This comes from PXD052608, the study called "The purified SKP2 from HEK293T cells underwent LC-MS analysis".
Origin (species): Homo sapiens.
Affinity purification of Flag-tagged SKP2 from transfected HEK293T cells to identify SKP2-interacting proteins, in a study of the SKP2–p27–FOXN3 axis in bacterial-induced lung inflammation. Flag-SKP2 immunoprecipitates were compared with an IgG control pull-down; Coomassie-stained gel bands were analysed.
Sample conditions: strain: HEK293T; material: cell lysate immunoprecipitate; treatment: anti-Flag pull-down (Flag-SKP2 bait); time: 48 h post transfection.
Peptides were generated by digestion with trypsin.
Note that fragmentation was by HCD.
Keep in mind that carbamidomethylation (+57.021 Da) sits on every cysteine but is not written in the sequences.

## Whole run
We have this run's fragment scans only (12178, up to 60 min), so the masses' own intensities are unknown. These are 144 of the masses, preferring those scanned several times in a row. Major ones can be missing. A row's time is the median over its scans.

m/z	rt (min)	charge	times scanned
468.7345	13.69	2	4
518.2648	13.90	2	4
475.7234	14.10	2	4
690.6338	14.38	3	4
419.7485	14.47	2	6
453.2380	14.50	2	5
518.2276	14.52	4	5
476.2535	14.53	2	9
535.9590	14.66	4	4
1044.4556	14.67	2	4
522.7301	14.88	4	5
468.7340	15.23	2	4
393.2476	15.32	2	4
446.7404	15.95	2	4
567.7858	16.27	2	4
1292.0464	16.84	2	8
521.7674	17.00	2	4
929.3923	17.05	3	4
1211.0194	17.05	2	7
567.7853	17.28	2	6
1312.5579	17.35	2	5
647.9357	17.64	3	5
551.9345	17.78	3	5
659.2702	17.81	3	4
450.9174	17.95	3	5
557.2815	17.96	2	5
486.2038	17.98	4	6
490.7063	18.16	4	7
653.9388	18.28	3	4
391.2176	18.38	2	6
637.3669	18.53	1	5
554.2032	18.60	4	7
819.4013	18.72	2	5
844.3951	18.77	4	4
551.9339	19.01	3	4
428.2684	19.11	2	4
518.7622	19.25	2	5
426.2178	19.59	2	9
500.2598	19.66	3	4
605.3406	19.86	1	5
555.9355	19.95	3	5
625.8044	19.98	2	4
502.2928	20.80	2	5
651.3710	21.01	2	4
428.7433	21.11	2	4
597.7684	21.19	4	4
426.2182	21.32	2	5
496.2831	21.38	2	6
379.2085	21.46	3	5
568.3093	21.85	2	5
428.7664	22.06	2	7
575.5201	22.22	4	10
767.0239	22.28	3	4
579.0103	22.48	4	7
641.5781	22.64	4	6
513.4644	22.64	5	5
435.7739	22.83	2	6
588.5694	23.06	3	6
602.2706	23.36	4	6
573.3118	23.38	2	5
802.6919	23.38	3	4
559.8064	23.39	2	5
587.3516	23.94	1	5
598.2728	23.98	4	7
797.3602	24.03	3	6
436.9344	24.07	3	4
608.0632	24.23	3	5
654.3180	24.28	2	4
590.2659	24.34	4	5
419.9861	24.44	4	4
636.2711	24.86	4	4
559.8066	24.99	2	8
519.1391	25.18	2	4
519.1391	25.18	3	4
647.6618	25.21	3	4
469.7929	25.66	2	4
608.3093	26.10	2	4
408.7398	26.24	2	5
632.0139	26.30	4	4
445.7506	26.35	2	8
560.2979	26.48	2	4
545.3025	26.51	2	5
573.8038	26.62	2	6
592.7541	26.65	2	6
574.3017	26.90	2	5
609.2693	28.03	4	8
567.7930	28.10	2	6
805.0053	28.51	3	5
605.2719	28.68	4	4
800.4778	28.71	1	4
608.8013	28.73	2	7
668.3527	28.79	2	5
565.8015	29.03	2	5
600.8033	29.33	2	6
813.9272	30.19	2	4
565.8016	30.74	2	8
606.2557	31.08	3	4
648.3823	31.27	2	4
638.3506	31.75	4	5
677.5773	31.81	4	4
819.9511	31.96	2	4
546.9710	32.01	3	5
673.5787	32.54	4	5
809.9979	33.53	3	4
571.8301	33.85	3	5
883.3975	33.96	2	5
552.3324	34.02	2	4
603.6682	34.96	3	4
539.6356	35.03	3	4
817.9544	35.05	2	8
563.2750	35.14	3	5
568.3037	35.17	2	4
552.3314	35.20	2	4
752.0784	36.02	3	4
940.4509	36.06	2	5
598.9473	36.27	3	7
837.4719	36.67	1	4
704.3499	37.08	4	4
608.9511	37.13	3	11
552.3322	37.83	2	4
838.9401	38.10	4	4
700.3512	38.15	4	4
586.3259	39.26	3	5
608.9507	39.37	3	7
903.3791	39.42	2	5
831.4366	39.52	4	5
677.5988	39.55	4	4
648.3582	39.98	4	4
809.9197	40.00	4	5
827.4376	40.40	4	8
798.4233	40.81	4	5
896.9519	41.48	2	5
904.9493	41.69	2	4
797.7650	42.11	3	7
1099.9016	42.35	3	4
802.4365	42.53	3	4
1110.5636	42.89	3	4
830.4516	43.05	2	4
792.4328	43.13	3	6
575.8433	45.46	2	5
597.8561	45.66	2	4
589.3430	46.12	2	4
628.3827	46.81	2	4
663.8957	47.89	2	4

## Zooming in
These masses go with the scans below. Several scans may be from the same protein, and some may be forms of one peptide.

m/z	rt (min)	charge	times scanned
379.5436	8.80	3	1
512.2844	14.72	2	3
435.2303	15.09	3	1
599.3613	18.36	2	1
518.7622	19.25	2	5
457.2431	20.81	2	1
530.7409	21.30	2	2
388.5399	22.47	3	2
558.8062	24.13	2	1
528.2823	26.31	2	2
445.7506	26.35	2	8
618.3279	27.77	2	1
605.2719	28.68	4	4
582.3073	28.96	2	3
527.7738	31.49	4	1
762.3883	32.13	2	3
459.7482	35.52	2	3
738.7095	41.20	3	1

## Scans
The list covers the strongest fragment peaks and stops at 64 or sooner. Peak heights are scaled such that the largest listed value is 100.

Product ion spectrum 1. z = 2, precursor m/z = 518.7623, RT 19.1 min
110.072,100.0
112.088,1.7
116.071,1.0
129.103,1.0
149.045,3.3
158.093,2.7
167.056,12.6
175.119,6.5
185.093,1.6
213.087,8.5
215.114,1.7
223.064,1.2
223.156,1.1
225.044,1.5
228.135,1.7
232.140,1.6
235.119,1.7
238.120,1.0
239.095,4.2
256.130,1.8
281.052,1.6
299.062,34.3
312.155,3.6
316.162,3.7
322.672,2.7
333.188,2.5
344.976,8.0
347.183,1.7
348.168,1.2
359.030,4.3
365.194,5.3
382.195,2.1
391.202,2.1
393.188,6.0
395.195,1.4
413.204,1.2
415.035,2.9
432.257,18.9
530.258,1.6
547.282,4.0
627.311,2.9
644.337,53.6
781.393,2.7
Candidates: {"[Formyl]-NLHPDVTGR": "85%"}
Protein: S-phase kinase-associated protein 2 (SKP2, Q13309)
What each peak is: y1 = 175.119 | y2 = 232.140 | y3 = 333.188 | y4 = 432.257 | y5 = 547.282 | y6 = 644.337 | y6²⁺ = 322.672 | y7 = 781.393 | y7²⁺ = 391.202 | b2 = 256.130 | b3 = 393.188 | y1-NH3 = 158.093 | y2-NH3 = 215.114 | y3-NH3 = 316.162 | y5-NH3 = 530.258 | y6-NH3 = 627.311 | y7-H2O²⁺ = 382.195 | b2-H2O = 238.120 | a2 = 228.135 | a3 = 365.194 | internal PD-CO = 185.093 | internal PD = 213.087 | internal HP = 235.119 | internal PDV = 312.155 | internal PDVT = 413.204 | H immonium = 110.072 | R-NH3 immonium = 112.088

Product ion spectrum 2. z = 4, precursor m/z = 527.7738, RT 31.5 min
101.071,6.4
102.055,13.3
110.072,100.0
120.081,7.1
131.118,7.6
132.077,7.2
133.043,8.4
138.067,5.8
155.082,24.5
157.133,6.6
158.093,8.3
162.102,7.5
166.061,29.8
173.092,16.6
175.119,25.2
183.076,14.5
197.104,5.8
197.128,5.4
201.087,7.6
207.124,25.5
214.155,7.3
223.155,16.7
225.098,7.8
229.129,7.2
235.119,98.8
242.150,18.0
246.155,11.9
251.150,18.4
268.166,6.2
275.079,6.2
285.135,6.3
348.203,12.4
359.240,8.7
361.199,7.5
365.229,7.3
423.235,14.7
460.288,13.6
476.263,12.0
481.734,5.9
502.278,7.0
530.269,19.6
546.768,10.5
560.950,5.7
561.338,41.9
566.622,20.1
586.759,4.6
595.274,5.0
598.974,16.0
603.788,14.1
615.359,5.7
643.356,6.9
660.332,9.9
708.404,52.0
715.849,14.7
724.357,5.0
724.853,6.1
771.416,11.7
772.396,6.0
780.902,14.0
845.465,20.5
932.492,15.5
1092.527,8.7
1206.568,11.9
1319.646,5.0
Candidates: {"EALPHLQINCSHFTTIAR": "99%"}
Protein: S-phase kinase-associated protein 2 (SKP2, Q13309)
What each peak is: y1 = 175.119 | y2 = 246.155 | y3 = 359.240 | y4 = 460.288 | y5 = 561.338 | y6 = 708.404 | y7 = 845.465 | y7²⁺ = 423.235 | y8 = 932.492 | y9 = 1092.527 | y9²⁺ = 546.768 | y10 = 1206.568 | y10²⁺ = 603.788 | y11 = 1319.646 | y11²⁺ = 660.332 | y12²⁺ = 724.357 | y13²⁺ = 780.902 | y14³⁺ = 566.622 | y15³⁺ = 598.974 | b2 = 201.087 | y1-NH3 = 158.093 | y2-NH3 = 229.129 | y10-NH3²⁺ = 595.274 | y12-NH3²⁺ = 715.849 | b2-H2O = 183.076 | b5-H2O = 530.269 | b6-H2O = 643.356 | b7-H2O = 771.416 | b7-NH3 = 772.396 | a1 = 102.055 | a2 = 173.092 | internal SH-CO = 197.104 | internal PH-CO = 207.124 | internal LQ-CO = 214.155 | internal HL-CO = 223.155 | internal SH = 225.098 | internal PH = 235.119 | internal LQ = 242.150 | internal HL = 251.150 | internal NC = 275.079 | internal HF = 285.135 | internal LPH = 348.203 | internal PHLQ = 476.263 | Q immonium = 101.071 | H immonium = 110.072 | F immonium = 120.081 | C(cam) immonium = 133.043 | y12²⁺ 13C = 724.853

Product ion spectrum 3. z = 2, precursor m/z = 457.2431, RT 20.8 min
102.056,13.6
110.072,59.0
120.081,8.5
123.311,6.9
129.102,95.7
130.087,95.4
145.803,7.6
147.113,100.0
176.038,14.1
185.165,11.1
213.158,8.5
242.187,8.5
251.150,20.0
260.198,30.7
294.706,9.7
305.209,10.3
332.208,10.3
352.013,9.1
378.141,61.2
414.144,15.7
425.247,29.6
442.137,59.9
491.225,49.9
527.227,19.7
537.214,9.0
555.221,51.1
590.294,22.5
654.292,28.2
Candidates: {"[Formyl]-M[Oxidation]EHLVLK": "90%"}
Protein: Cyclin-A2 (CCNA2, P20248)
What each peak is: y1 = 147.113 | y2 = 260.198 | y5²⁺ = 305.209 | b1 = 176.038 | b3 = 442.137 | b4 = 555.221 | b5 = 654.292 | y1-H2O = 129.102 | y1-NH3 = 130.087 | y2-H2O = 242.187 | b3-CH4SO = 378.141 | b4-CH4SO = 491.225 | b4-H2O = 537.214 | b5-CH4SO = 590.294 | a3 = 414.144 | a4 = 527.227 | p-CH4SO²⁺ = 425.247 | internal LV-CO = 185.165 | internal LV = 213.158 | internal HL = 251.150 | E immonium = 102.056 | H immonium = 110.072

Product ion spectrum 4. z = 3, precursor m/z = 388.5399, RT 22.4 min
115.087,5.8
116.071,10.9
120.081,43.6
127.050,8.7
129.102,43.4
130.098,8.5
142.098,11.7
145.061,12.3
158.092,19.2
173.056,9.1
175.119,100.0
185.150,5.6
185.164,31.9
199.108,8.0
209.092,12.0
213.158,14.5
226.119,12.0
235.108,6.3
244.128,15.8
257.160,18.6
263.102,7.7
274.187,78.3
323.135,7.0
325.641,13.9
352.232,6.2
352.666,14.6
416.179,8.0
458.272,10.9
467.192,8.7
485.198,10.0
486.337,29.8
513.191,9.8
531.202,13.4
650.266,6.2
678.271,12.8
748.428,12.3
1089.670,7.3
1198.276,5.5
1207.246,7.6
Candidates: {"[Formyl]-GSDKDFVIVR": "85%"}
Protein: S-phase kinase-associated protein 2 (SKP2, Q13309)
What each peak is: y1 = 175.119 | y2 = 274.187 | y4 = 486.337 | y6 = 748.428 | b2 = 173.056 | b4 = 416.179 | b5 = 531.202 | b6 = 678.271 | y1-NH3 = 158.092 | y2-NH3 = 257.160 | b5-H2O = 513.191 | a2 = 145.061 | internal VI-CO = 185.164 | internal VI = 213.158 | internal DF-CO = 235.108 | internal DK = 244.128 | internal DF = 263.102 | F immonium = 120.081

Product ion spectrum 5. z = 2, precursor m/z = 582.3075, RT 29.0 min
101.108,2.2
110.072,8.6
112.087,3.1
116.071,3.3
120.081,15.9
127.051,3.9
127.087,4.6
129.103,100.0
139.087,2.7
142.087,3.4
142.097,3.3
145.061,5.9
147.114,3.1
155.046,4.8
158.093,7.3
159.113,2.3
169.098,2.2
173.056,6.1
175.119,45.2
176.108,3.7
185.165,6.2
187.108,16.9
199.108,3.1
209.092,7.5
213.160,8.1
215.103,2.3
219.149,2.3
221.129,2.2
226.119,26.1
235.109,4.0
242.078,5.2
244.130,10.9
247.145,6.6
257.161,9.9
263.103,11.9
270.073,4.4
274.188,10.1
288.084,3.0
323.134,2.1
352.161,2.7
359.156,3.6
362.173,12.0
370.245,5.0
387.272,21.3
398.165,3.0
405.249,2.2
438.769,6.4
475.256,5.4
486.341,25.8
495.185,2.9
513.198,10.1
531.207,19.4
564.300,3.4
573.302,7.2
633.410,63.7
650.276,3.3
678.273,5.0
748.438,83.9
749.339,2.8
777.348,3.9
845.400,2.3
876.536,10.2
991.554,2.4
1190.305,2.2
The same neutral mass as scan 4, at another charge, but 7 min later. Shared peaks include that scan's b2, b5, b6, y1, y2, y4 and y6.
Candidates: {"[Formyl]-GSDKDFVIVR": "90%"}
Protein: S-phase kinase-associated protein 2 (SKP2, Q13309)
What each peak is: y1 = 175.119 | y2 = 274.188 | y3 = 387.272 | y4 = 486.341 | y5 = 633.410 | y6 = 748.438 | y7 = 876.536 | y7²⁺ = 438.769 | y8 = 991.554 | b2 = 173.056 | b3 = 288.084 | b5 = 531.207 | b6 = 678.273 | b7 = 777.348 | y1-NH3 = 158.093 | y2-NH3 = 257.161 | y3-NH3 = 370.245 | b2-H2O = 155.046 | b3-H2O = 270.073 | b4-H2O = 398.165 | b5-H2O = 513.198 | a2 = 145.061 | a6 = 650.276 | p-H2O²⁺ = 573.302 | internal VI-CO = 185.165 | internal VI = 213.160 | internal FV-CO = 219.149 | internal DF-CO = 235.109 | internal DK = 244.130 | internal FV = 247.145 | internal DF = 263.103 | internal DKD = 359.156 | internal DFV = 362.173 | internal DFVI = 475.256 | K immonium = 101.108 | R-NH3 immonium = 112.087 | F immonium = 120.081

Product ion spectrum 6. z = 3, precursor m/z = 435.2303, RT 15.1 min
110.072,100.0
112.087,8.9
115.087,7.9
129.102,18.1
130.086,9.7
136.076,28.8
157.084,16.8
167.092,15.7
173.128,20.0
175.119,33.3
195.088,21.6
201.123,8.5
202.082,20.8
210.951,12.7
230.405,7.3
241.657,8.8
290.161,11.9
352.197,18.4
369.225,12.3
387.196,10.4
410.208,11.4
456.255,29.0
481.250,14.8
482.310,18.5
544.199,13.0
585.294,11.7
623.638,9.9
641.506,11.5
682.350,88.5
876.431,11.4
Candidates: {"LSNLGHPESPPR": "99%"}
Protein: S-phase kinase-associated protein 2 (SKP2, Q13309)
What each peak is: y1 = 175.119 | y3 = 369.225 | y4 = 456.255 | y5 = 585.294 | y6 = 682.350 | y7²⁺ = 410.208 | y8 = 876.431 | b2 = 201.123 | y3-NH3 = 352.197 | a2 = 173.128 | internal GH-CO = 167.092 | internal GH = 195.088 | internal SN = 202.082 | H immonium = 110.072 | R-NH3 immonium = 112.087

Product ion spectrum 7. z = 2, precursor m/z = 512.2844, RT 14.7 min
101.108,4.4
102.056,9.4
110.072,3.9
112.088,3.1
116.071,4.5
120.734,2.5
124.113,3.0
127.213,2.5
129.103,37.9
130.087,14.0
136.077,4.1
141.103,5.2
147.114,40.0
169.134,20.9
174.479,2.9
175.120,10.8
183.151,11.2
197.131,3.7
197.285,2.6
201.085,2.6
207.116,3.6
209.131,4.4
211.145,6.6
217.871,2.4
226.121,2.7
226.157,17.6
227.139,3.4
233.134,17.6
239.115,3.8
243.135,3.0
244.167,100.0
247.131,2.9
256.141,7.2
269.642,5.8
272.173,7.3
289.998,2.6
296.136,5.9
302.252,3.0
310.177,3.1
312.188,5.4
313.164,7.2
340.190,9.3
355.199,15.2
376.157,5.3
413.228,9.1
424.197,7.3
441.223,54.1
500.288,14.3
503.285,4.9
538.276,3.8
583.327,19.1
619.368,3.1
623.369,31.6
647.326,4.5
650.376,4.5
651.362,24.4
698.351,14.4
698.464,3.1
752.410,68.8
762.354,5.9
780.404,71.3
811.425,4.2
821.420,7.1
Candidates: {"[Formyl]-ARGQPLEPK": "85%"}
What each peak is: y1 = 147.114 | y2 = 244.167 | b2 = 256.141 | b3 = 313.164 | b4 = 441.223 | b5 = 538.276 | b5²⁺ = 269.642 | b6 = 651.362 | b7 = 780.404 | y1-H2O = 129.103 | y1-NH3 = 130.087 | y2-H2O = 226.157 | y2-NH3 = 227.139 | y3-H2O = 355.199 | b2-NH3 = 239.115 | b3-NH3 = 296.136 | b4-NH3 = 424.197 | a4 = 413.228 | a6 = 623.369 | a7 = 752.410 | p-H2O²⁺ = 503.285 | internal PL-CO = 183.151 | internal PL = 211.145 | internal QP = 226.121 | internal LE = 243.135 | internal PLE = 340.190 | K immonium = 101.108 | E immonium = 102.056 | R-NH3 immonium = 112.088

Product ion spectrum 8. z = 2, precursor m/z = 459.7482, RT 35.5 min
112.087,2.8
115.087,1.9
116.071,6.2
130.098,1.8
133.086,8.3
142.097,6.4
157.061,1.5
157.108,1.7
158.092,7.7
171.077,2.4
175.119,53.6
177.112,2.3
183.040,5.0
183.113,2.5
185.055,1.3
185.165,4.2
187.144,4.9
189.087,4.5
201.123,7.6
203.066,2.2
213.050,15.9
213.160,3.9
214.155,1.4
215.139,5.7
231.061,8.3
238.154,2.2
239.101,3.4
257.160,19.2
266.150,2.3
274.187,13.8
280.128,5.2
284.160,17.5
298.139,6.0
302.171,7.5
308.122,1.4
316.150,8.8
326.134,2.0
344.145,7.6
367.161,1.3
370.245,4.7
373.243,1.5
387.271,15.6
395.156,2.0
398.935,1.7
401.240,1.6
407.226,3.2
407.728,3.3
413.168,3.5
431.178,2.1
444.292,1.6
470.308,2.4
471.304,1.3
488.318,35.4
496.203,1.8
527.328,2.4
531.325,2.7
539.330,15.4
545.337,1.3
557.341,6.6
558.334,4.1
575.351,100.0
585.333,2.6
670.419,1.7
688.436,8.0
Candidates: {"[Formyl]-SDLSTLVR": "90%"}
Protein: S-phase kinase-associated protein 2 (SKP2, Q13309)
What each peak is: y1 = 175.119 | y2 = 274.187 | y3 = 387.271 | y4 = 488.318 | y5 = 575.351 | y6 = 688.436 | b2 = 231.061 | b3 = 344.145 | b4 = 431.178 | y1-H2O = 157.108 | y1-NH3 = 158.092 | y2-NH3 = 257.160 | y3-NH3 = 370.245 | y4-H2O = 470.308 | y5-H2O = 557.341 | y6-H2O = 670.419 | b2-H2O = 213.050 | b3-H2O = 326.134 | b4-H2O = 413.168 | a2 = 203.066 | a3 = 316.150 | internal ST-H2O = 171.077 | internal LS-H2O = 183.113 | internal LV-CO = 185.165 | internal TL-CO = 187.144 | internal ST = 189.087 | internal LS = 201.123 | internal LV = 213.160 | internal TL = 215.139 | internal LST-H2O = 284.160 | internal LST = 302.171 | internal STLV = 401.240 | R-NH3 immonium = 112.087

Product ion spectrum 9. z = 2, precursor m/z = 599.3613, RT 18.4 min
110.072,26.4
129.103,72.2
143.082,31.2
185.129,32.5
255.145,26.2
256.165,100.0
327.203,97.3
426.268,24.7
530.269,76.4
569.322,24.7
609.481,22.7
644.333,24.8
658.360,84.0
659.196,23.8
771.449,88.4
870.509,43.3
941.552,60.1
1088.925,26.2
Candidates: {"AALAVLKSGNPR as its M+1 isotope": "99%"}
Protein: Cyclin-A2 (CCNA2, P20248)
What each peak is: y5 = 530.269 | y6 = 658.360 | y7 = 771.449 | y8 = 870.509 | y9 = 941.552 | b2 = 143.082 | b3 = 256.165 | b4 = 327.203 | b5 = 426.268 | y2-NH3 = 255.145 | internal AL = 185.129

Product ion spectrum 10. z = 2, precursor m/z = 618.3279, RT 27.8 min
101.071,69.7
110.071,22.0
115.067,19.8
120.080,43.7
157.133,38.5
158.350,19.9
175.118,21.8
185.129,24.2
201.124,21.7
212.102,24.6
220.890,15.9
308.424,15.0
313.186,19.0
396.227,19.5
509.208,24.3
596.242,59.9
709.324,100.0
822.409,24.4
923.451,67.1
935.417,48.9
Candidates: {"ALQTLLSSCSR": "90%"}
Protein: S-phase kinase-associated protein 2 (SKP2, Q13309)
What each peak is: y1 = 175.118 | y4 = 509.208 | y5 = 596.242 | y6 = 709.324 | y7 = 822.409 | y8 = 923.451 | b2 = 185.129 | b3 = 313.186 | b4-H2O = 396.227 | a2 = 157.133 | internal LS = 201.124 | Q immonium = 101.071

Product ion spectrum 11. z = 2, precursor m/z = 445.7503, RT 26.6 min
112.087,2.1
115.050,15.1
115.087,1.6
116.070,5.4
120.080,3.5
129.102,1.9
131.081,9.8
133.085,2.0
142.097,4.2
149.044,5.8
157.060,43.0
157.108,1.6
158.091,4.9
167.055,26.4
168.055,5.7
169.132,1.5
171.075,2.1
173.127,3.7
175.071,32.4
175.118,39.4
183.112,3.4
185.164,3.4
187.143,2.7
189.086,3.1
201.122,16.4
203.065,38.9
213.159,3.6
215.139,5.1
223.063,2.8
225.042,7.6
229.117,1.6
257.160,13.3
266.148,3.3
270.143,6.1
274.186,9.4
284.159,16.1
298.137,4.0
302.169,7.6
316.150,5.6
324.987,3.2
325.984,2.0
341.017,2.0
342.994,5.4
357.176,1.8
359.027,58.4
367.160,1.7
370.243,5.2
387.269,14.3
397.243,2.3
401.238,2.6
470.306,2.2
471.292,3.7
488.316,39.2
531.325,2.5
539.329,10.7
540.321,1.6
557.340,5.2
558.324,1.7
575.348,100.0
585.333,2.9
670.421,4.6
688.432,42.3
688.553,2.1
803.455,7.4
Compared with scan 8, this peptide measures about 28.00 Da lighter. The peaks in common include scan 8's y1, y2, y3, y4, y5 and y6. Shifted by that mass: scan 8's b2 to 203.065, b3 to 316.150.
Candidates: {"SDLSTLVR": "99%"}
Protein: S-phase kinase-associated protein 2 (SKP2, Q13309)
What each peak is: y1 = 175.118 | y2 = 274.186 | y3 = 387.269 | y4 = 488.316 | y5 = 575.348 | y6 = 688.432 | y7 = 803.455 | b2 = 203.065 | b3 = 316.150 | y1-H2O = 157.108 | y1-NH3 = 158.091 | y2-NH3 = 257.160 | y3-NH3 = 370.243 | y4-H2O = 470.306 | y4-NH3 = 471.292 | y5-H2O = 557.340 | y5-NH3 = 558.324 | y6-H2O = 670.421 | b3-H2O = 298.137 | a2 = 175.071 | internal ST-H2O = 171.075 | internal LS-CO = 173.127 | internal LS-H2O = 183.112 | internal LV-CO = 185.164 | internal TL-CO = 187.143 | internal ST = 189.086 | internal LS = 201.122 | internal LV = 213.159 | internal TL = 215.139 | internal DL = 229.117 | internal LST-H2O = 284.159 | internal LST = 302.169 | internal STLV = 401.238 | R-NH3 immonium = 112.087

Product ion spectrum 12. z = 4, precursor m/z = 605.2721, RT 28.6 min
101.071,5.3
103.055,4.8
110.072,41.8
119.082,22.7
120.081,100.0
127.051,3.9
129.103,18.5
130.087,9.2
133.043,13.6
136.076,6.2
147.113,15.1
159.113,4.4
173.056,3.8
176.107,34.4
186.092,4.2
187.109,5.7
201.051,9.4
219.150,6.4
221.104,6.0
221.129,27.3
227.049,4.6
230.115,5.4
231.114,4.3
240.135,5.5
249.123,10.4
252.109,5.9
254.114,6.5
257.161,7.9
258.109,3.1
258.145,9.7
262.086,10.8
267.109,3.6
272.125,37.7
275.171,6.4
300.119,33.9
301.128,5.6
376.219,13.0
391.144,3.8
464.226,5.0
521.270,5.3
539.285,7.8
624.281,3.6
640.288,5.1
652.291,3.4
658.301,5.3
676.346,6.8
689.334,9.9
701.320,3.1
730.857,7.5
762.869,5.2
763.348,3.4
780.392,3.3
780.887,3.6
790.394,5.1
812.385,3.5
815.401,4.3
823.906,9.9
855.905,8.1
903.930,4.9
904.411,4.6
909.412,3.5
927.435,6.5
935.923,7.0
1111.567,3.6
Candidates: {"[Formyl]-GDVFTCSVM[Oxidation]HEALHNHYTQK": "75%"}
What each peak is: y1 = 147.113 | y2 = 275.171 | y3 = 376.219 | y4 = 539.285 | y5 = 676.346 | y6 = 790.394 | y7 = 927.435 | y7²⁺ = 464.226 | y9 = 1111.567 | y11²⁺ = 689.334 | y13²⁺ = 812.385 | y14²⁺ = 855.905 | y15²⁺ = 935.923 | y15³⁺ = 624.281 | b2 = 201.051 | b3 = 300.119 | y1-H2O = 129.103 | y1-NH3 = 130.087 | y2-H2O = 257.161 | y2-NH3 = 258.145 | y4-H2O = 521.270 | y13-CH4SO²⁺ = 780.392 | y14-CH4SO²⁺ = 823.906 | a2 = 173.056 | a3 = 272.125 | internal SV-CO = 159.113 | internal SV = 187.109 | internal FT-CO = 221.129 | internal TQ = 230.115 | internal FT-H2O = 231.114 | internal FT = 249.123 | internal HN = 252.109 | internal TC = 262.086 | internal HE = 267.109 | internal HY = 301.128 | Q immonium = 101.071 | H immonium = 110.072 | F immonium = 120.081 | C(cam) immonium = 133.043 | Y immonium = 136.076 | y13-CH4SO²⁺ 13C = 780.887

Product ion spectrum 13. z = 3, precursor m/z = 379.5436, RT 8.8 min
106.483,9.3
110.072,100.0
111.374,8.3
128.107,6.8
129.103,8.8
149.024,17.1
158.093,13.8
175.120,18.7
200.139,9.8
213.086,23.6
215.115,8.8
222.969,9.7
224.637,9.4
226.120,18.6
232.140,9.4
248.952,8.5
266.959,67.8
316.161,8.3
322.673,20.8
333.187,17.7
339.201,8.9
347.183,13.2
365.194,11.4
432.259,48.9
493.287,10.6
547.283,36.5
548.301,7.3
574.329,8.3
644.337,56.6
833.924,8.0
Compared with scan 1, this peptide measures about 100.10 Da heavier. Shared peaks include scan 1's y1, y2, y3, y4, y5, y6 and y6²⁺. Moved by the same mass: that scan's b3 to 493.287 (b4 here).
Candidates: {"KNLHPDVTGR": "99%"}
Protein: S-phase kinase-associated protein 2 (SKP2, Q13309)
What each peak is: y1 = 175.120 | y2 = 232.140 | y3 = 333.187 | y4 = 432.259 | y5 = 547.283 | y6 = 644.337 | y6²⁺ = 322.673 | b4 = 493.287 | y1-NH3 = 158.093 | y2-NH3 = 215.115 | y3-NH3 = 316.161 | b2-NH3 = 226.120 | b3-NH3 = 339.201 | internal PD = 213.086 | internal NLH = 365.194 | H immonium = 110.072

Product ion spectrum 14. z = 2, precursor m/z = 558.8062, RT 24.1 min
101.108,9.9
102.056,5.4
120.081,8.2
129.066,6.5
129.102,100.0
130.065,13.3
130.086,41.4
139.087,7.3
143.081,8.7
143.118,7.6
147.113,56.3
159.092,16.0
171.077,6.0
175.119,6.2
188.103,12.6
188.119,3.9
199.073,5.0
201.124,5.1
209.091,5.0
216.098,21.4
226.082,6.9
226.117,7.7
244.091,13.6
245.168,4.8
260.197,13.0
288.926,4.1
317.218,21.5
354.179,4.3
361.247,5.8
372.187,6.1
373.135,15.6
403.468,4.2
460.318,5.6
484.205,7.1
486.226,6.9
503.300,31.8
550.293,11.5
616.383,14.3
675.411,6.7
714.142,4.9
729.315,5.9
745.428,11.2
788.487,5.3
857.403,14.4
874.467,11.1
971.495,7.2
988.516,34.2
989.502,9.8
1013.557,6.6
Candidates: {"KNQ[Deamidated]EIWGIK": "95%"}
Protein: S-phase kinase-associated protein 2 (SKP2, Q13309)
What each peak is: y1 = 147.113 | y2 = 260.197 | y3 = 317.218 | y4 = 503.300 | y5 = 616.383 | y6 = 745.428 | y7 = 874.467 | y8 = 988.516 | b3 = 372.187 | b7 = 857.403 | y1-H2O = 129.102 | y1-NH3 = 130.086 | y8-NH3 = 971.495 | b2-NH3 = 226.117 | b3-H2O = 354.179 | b4-NH3 = 484.205 | a1 = 101.108 | p-NH3²⁺ = 550.293 | internal NQ[Deamidated]-CO = 216.098 | internal NQ[Deamidated] = 244.091 | internal NQ[Deamidated]E = 373.135 | E immonium = 102.056 | W immonium = 159.092

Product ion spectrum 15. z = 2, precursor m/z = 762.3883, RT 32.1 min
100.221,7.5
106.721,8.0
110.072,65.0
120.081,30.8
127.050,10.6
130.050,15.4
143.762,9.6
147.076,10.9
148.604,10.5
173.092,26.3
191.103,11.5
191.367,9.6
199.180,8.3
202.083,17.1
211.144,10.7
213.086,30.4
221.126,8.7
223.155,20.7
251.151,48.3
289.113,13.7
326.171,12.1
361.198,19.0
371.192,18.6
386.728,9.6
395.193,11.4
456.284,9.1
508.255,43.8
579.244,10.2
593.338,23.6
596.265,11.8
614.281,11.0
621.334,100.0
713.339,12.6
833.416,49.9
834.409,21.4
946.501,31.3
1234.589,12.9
Candidates: {"HLQEIPDLSSNVAT": "99%"}
Protein: S-phase kinase-associated protein 2 (SKP2, Q13309)
What each peak is: y2 = 191.103 | b2 = 251.151 | b4 = 508.255 | b5 = 621.334 | b7 = 833.416 | b8 = 946.501 | y2-H2O = 173.092 | b3-H2O = 361.198 | a2 = 223.155 | a5 = 593.338 | internal SN = 202.083 | internal IP = 211.144 | internal PD = 213.086 | internal SSN = 289.113 | internal IPD = 326.171 | internal LQE = 371.192 | internal PDLSSN = 614.281 | H immonium = 110.072

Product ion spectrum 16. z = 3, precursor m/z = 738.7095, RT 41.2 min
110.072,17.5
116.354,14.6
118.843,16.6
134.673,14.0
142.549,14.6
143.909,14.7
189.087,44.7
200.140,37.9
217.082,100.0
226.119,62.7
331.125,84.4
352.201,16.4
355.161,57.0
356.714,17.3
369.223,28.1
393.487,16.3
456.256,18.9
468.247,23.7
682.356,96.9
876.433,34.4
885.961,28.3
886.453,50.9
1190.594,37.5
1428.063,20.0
Compared with scan 6, the neutral mass is about 910.44 Da heavier. Recurring here: that scan's y3, y4, y6 and y8.
Candidates: {"SENIPQELLSNLGHPESPPR": "90%"}
Protein: S-phase kinase-associated protein 2 (SKP2, Q13309)
What each peak is: y3 = 369.223 | y4 = 456.256 | y6 = 682.356 | y8 = 876.433 | y11 = 1190.594 | y16²⁺ = 885.961 | b2 = 217.082 | b3 = 331.125 | y3-NH3 = 352.201 | a2 = 189.087 | internal PQ = 226.119 | internal PQE = 355.161 | internal IPQE = 468.247 | H immonium = 110.072

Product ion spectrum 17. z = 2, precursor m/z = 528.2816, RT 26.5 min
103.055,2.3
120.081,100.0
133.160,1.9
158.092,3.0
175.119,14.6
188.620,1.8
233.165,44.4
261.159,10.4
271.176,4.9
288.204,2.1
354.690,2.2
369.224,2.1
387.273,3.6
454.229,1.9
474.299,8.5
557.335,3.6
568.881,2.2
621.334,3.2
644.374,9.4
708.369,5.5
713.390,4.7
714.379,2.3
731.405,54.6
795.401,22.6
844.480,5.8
Candidates: {"FLSSM[Oxidation]SVLR": "99%"}
Protein: Cyclin-A2 (CCNA2, P20248)
What each peak is: y1 = 175.119 | y2 = 288.204 | y3 = 387.273 | y4 = 474.299 | y5 = 621.334 | y6 = 708.369 | y6²⁺ = 354.690 | y7 = 795.401 | b2 = 261.159 | y1-NH3 = 158.092 | y2-NH3 = 271.176 | y6-CH4SO = 644.374 | y7-CH4SO = 731.405 | a2 = 233.165 | F immonium = 120.081

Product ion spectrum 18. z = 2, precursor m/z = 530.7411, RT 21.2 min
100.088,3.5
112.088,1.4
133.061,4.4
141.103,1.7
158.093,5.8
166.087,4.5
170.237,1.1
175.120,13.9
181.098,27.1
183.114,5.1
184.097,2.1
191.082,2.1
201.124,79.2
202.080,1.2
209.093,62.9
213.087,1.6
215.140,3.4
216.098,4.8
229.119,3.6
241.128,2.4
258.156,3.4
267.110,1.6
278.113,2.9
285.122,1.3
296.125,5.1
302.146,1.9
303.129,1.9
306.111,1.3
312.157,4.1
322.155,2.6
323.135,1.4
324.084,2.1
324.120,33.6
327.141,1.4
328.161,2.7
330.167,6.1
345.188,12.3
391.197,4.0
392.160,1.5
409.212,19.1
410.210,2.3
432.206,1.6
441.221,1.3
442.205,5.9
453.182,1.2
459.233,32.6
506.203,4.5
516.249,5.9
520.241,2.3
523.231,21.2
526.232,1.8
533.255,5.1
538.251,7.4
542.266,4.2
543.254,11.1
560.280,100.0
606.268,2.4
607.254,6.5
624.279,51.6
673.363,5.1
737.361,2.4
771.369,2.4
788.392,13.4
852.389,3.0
Candidates: {"[Gln->pyro-Glu]-QPDITNSM[Oxidation]R": "99%"}
Protein: Cyclin-A2 (CCNA2, P20248)
What each peak is: y1 = 175.120 | y2 = 322.155 | y4 = 523.231 | y5 = 624.279 | y6 = 737.361 | y7 = 852.389 | b2 = 209.093 | b3 = 324.120 | b5 = 538.251 | y1-NH3 = 158.093 | y2-CH4SO = 258.156 | y3-CH4SO = 345.188 | y3-NH3 = 392.160 | y4-CH4SO = 459.233 | y4-NH3 = 506.203 | y5-CH4SO = 560.280 | y5-H2O = 606.268 | y5-NH3 = 607.254 | y6-CH4SO = 673.363 | y7-CH4SO = 788.392 | b2-H2O = 191.082 | b3-H2O = 306.111 | b5-H2O = 520.241 | a2 = 181.098 | a3 = 296.125 | internal DI-CO = 201.124 | internal PD = 213.087 | internal IT = 215.140 | internal TN = 216.098 | internal DI = 229.119 | internal TNS-H2O = 285.122 | internal TNS = 303.129 | internal DIT-H2O = 312.157 | internal DIT = 330.167 | R-NH3 immonium = 112.088

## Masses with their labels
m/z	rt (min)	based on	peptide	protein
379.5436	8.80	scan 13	KNLHPDVTGR	SKP2
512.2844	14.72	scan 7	[Formyl]-ARGQPLEPK	-
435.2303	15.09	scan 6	LSNLGHPESPPR	SKP2
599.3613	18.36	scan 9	AALAVLKSGNPR as its M+1 isotope	CCNA2
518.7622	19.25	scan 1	[Formyl]-NLHPDVTGR	SKP2
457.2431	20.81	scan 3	[Formyl]-M[Oxidation]EHLVLK	CCNA2
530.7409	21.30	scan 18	[Gln->pyro-Glu]-QPDITNSM[Oxidation]R	CCNA2
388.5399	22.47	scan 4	[Formyl]-GSDKDFVIVR	SKP2
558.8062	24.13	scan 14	KNQ[Deamidated]EIWGIK	SKP2
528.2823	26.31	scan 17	FLSSM[Oxidation]SVLR	CCNA2
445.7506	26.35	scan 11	SDLSTLVR	SKP2
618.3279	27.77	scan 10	ALQTLLSSCSR	SKP2
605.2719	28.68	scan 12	[Formyl]-GDVFTCSVM[Oxidation]HEALHNHYTQK (uncertain)	-
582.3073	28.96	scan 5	[Formyl]-GSDKDFVIVR	SKP2
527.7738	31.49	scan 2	EALPHLQINCSHFTTIAR	SKP2
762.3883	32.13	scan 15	HLQEIPDLSSNVAT	SKP2
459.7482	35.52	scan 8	[Formyl]-SDLSTLVR	SKP2
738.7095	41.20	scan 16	SENIPQELLSNLGHPESPPR	SKP2

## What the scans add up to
- Scans 1, 2, 4, 5, 6, 8, 10, 11, 13, 14, 15 and 16: 10 peptides of S-phase kinase-associated protein 2 (SKP2, Q13309). These scans cover residues 5-18, 48-67, 74-83, 145-154, 247-257, 300-307, 381-398 and 405-413 of its 424 residues.
- Scans 3, 9, 17 and 18: 4 peptides of Cyclin-A2 (CCNA2, P20248). These scans cover residues 48-59, 203-211, 242-250 and 294-300 of its 432 residues.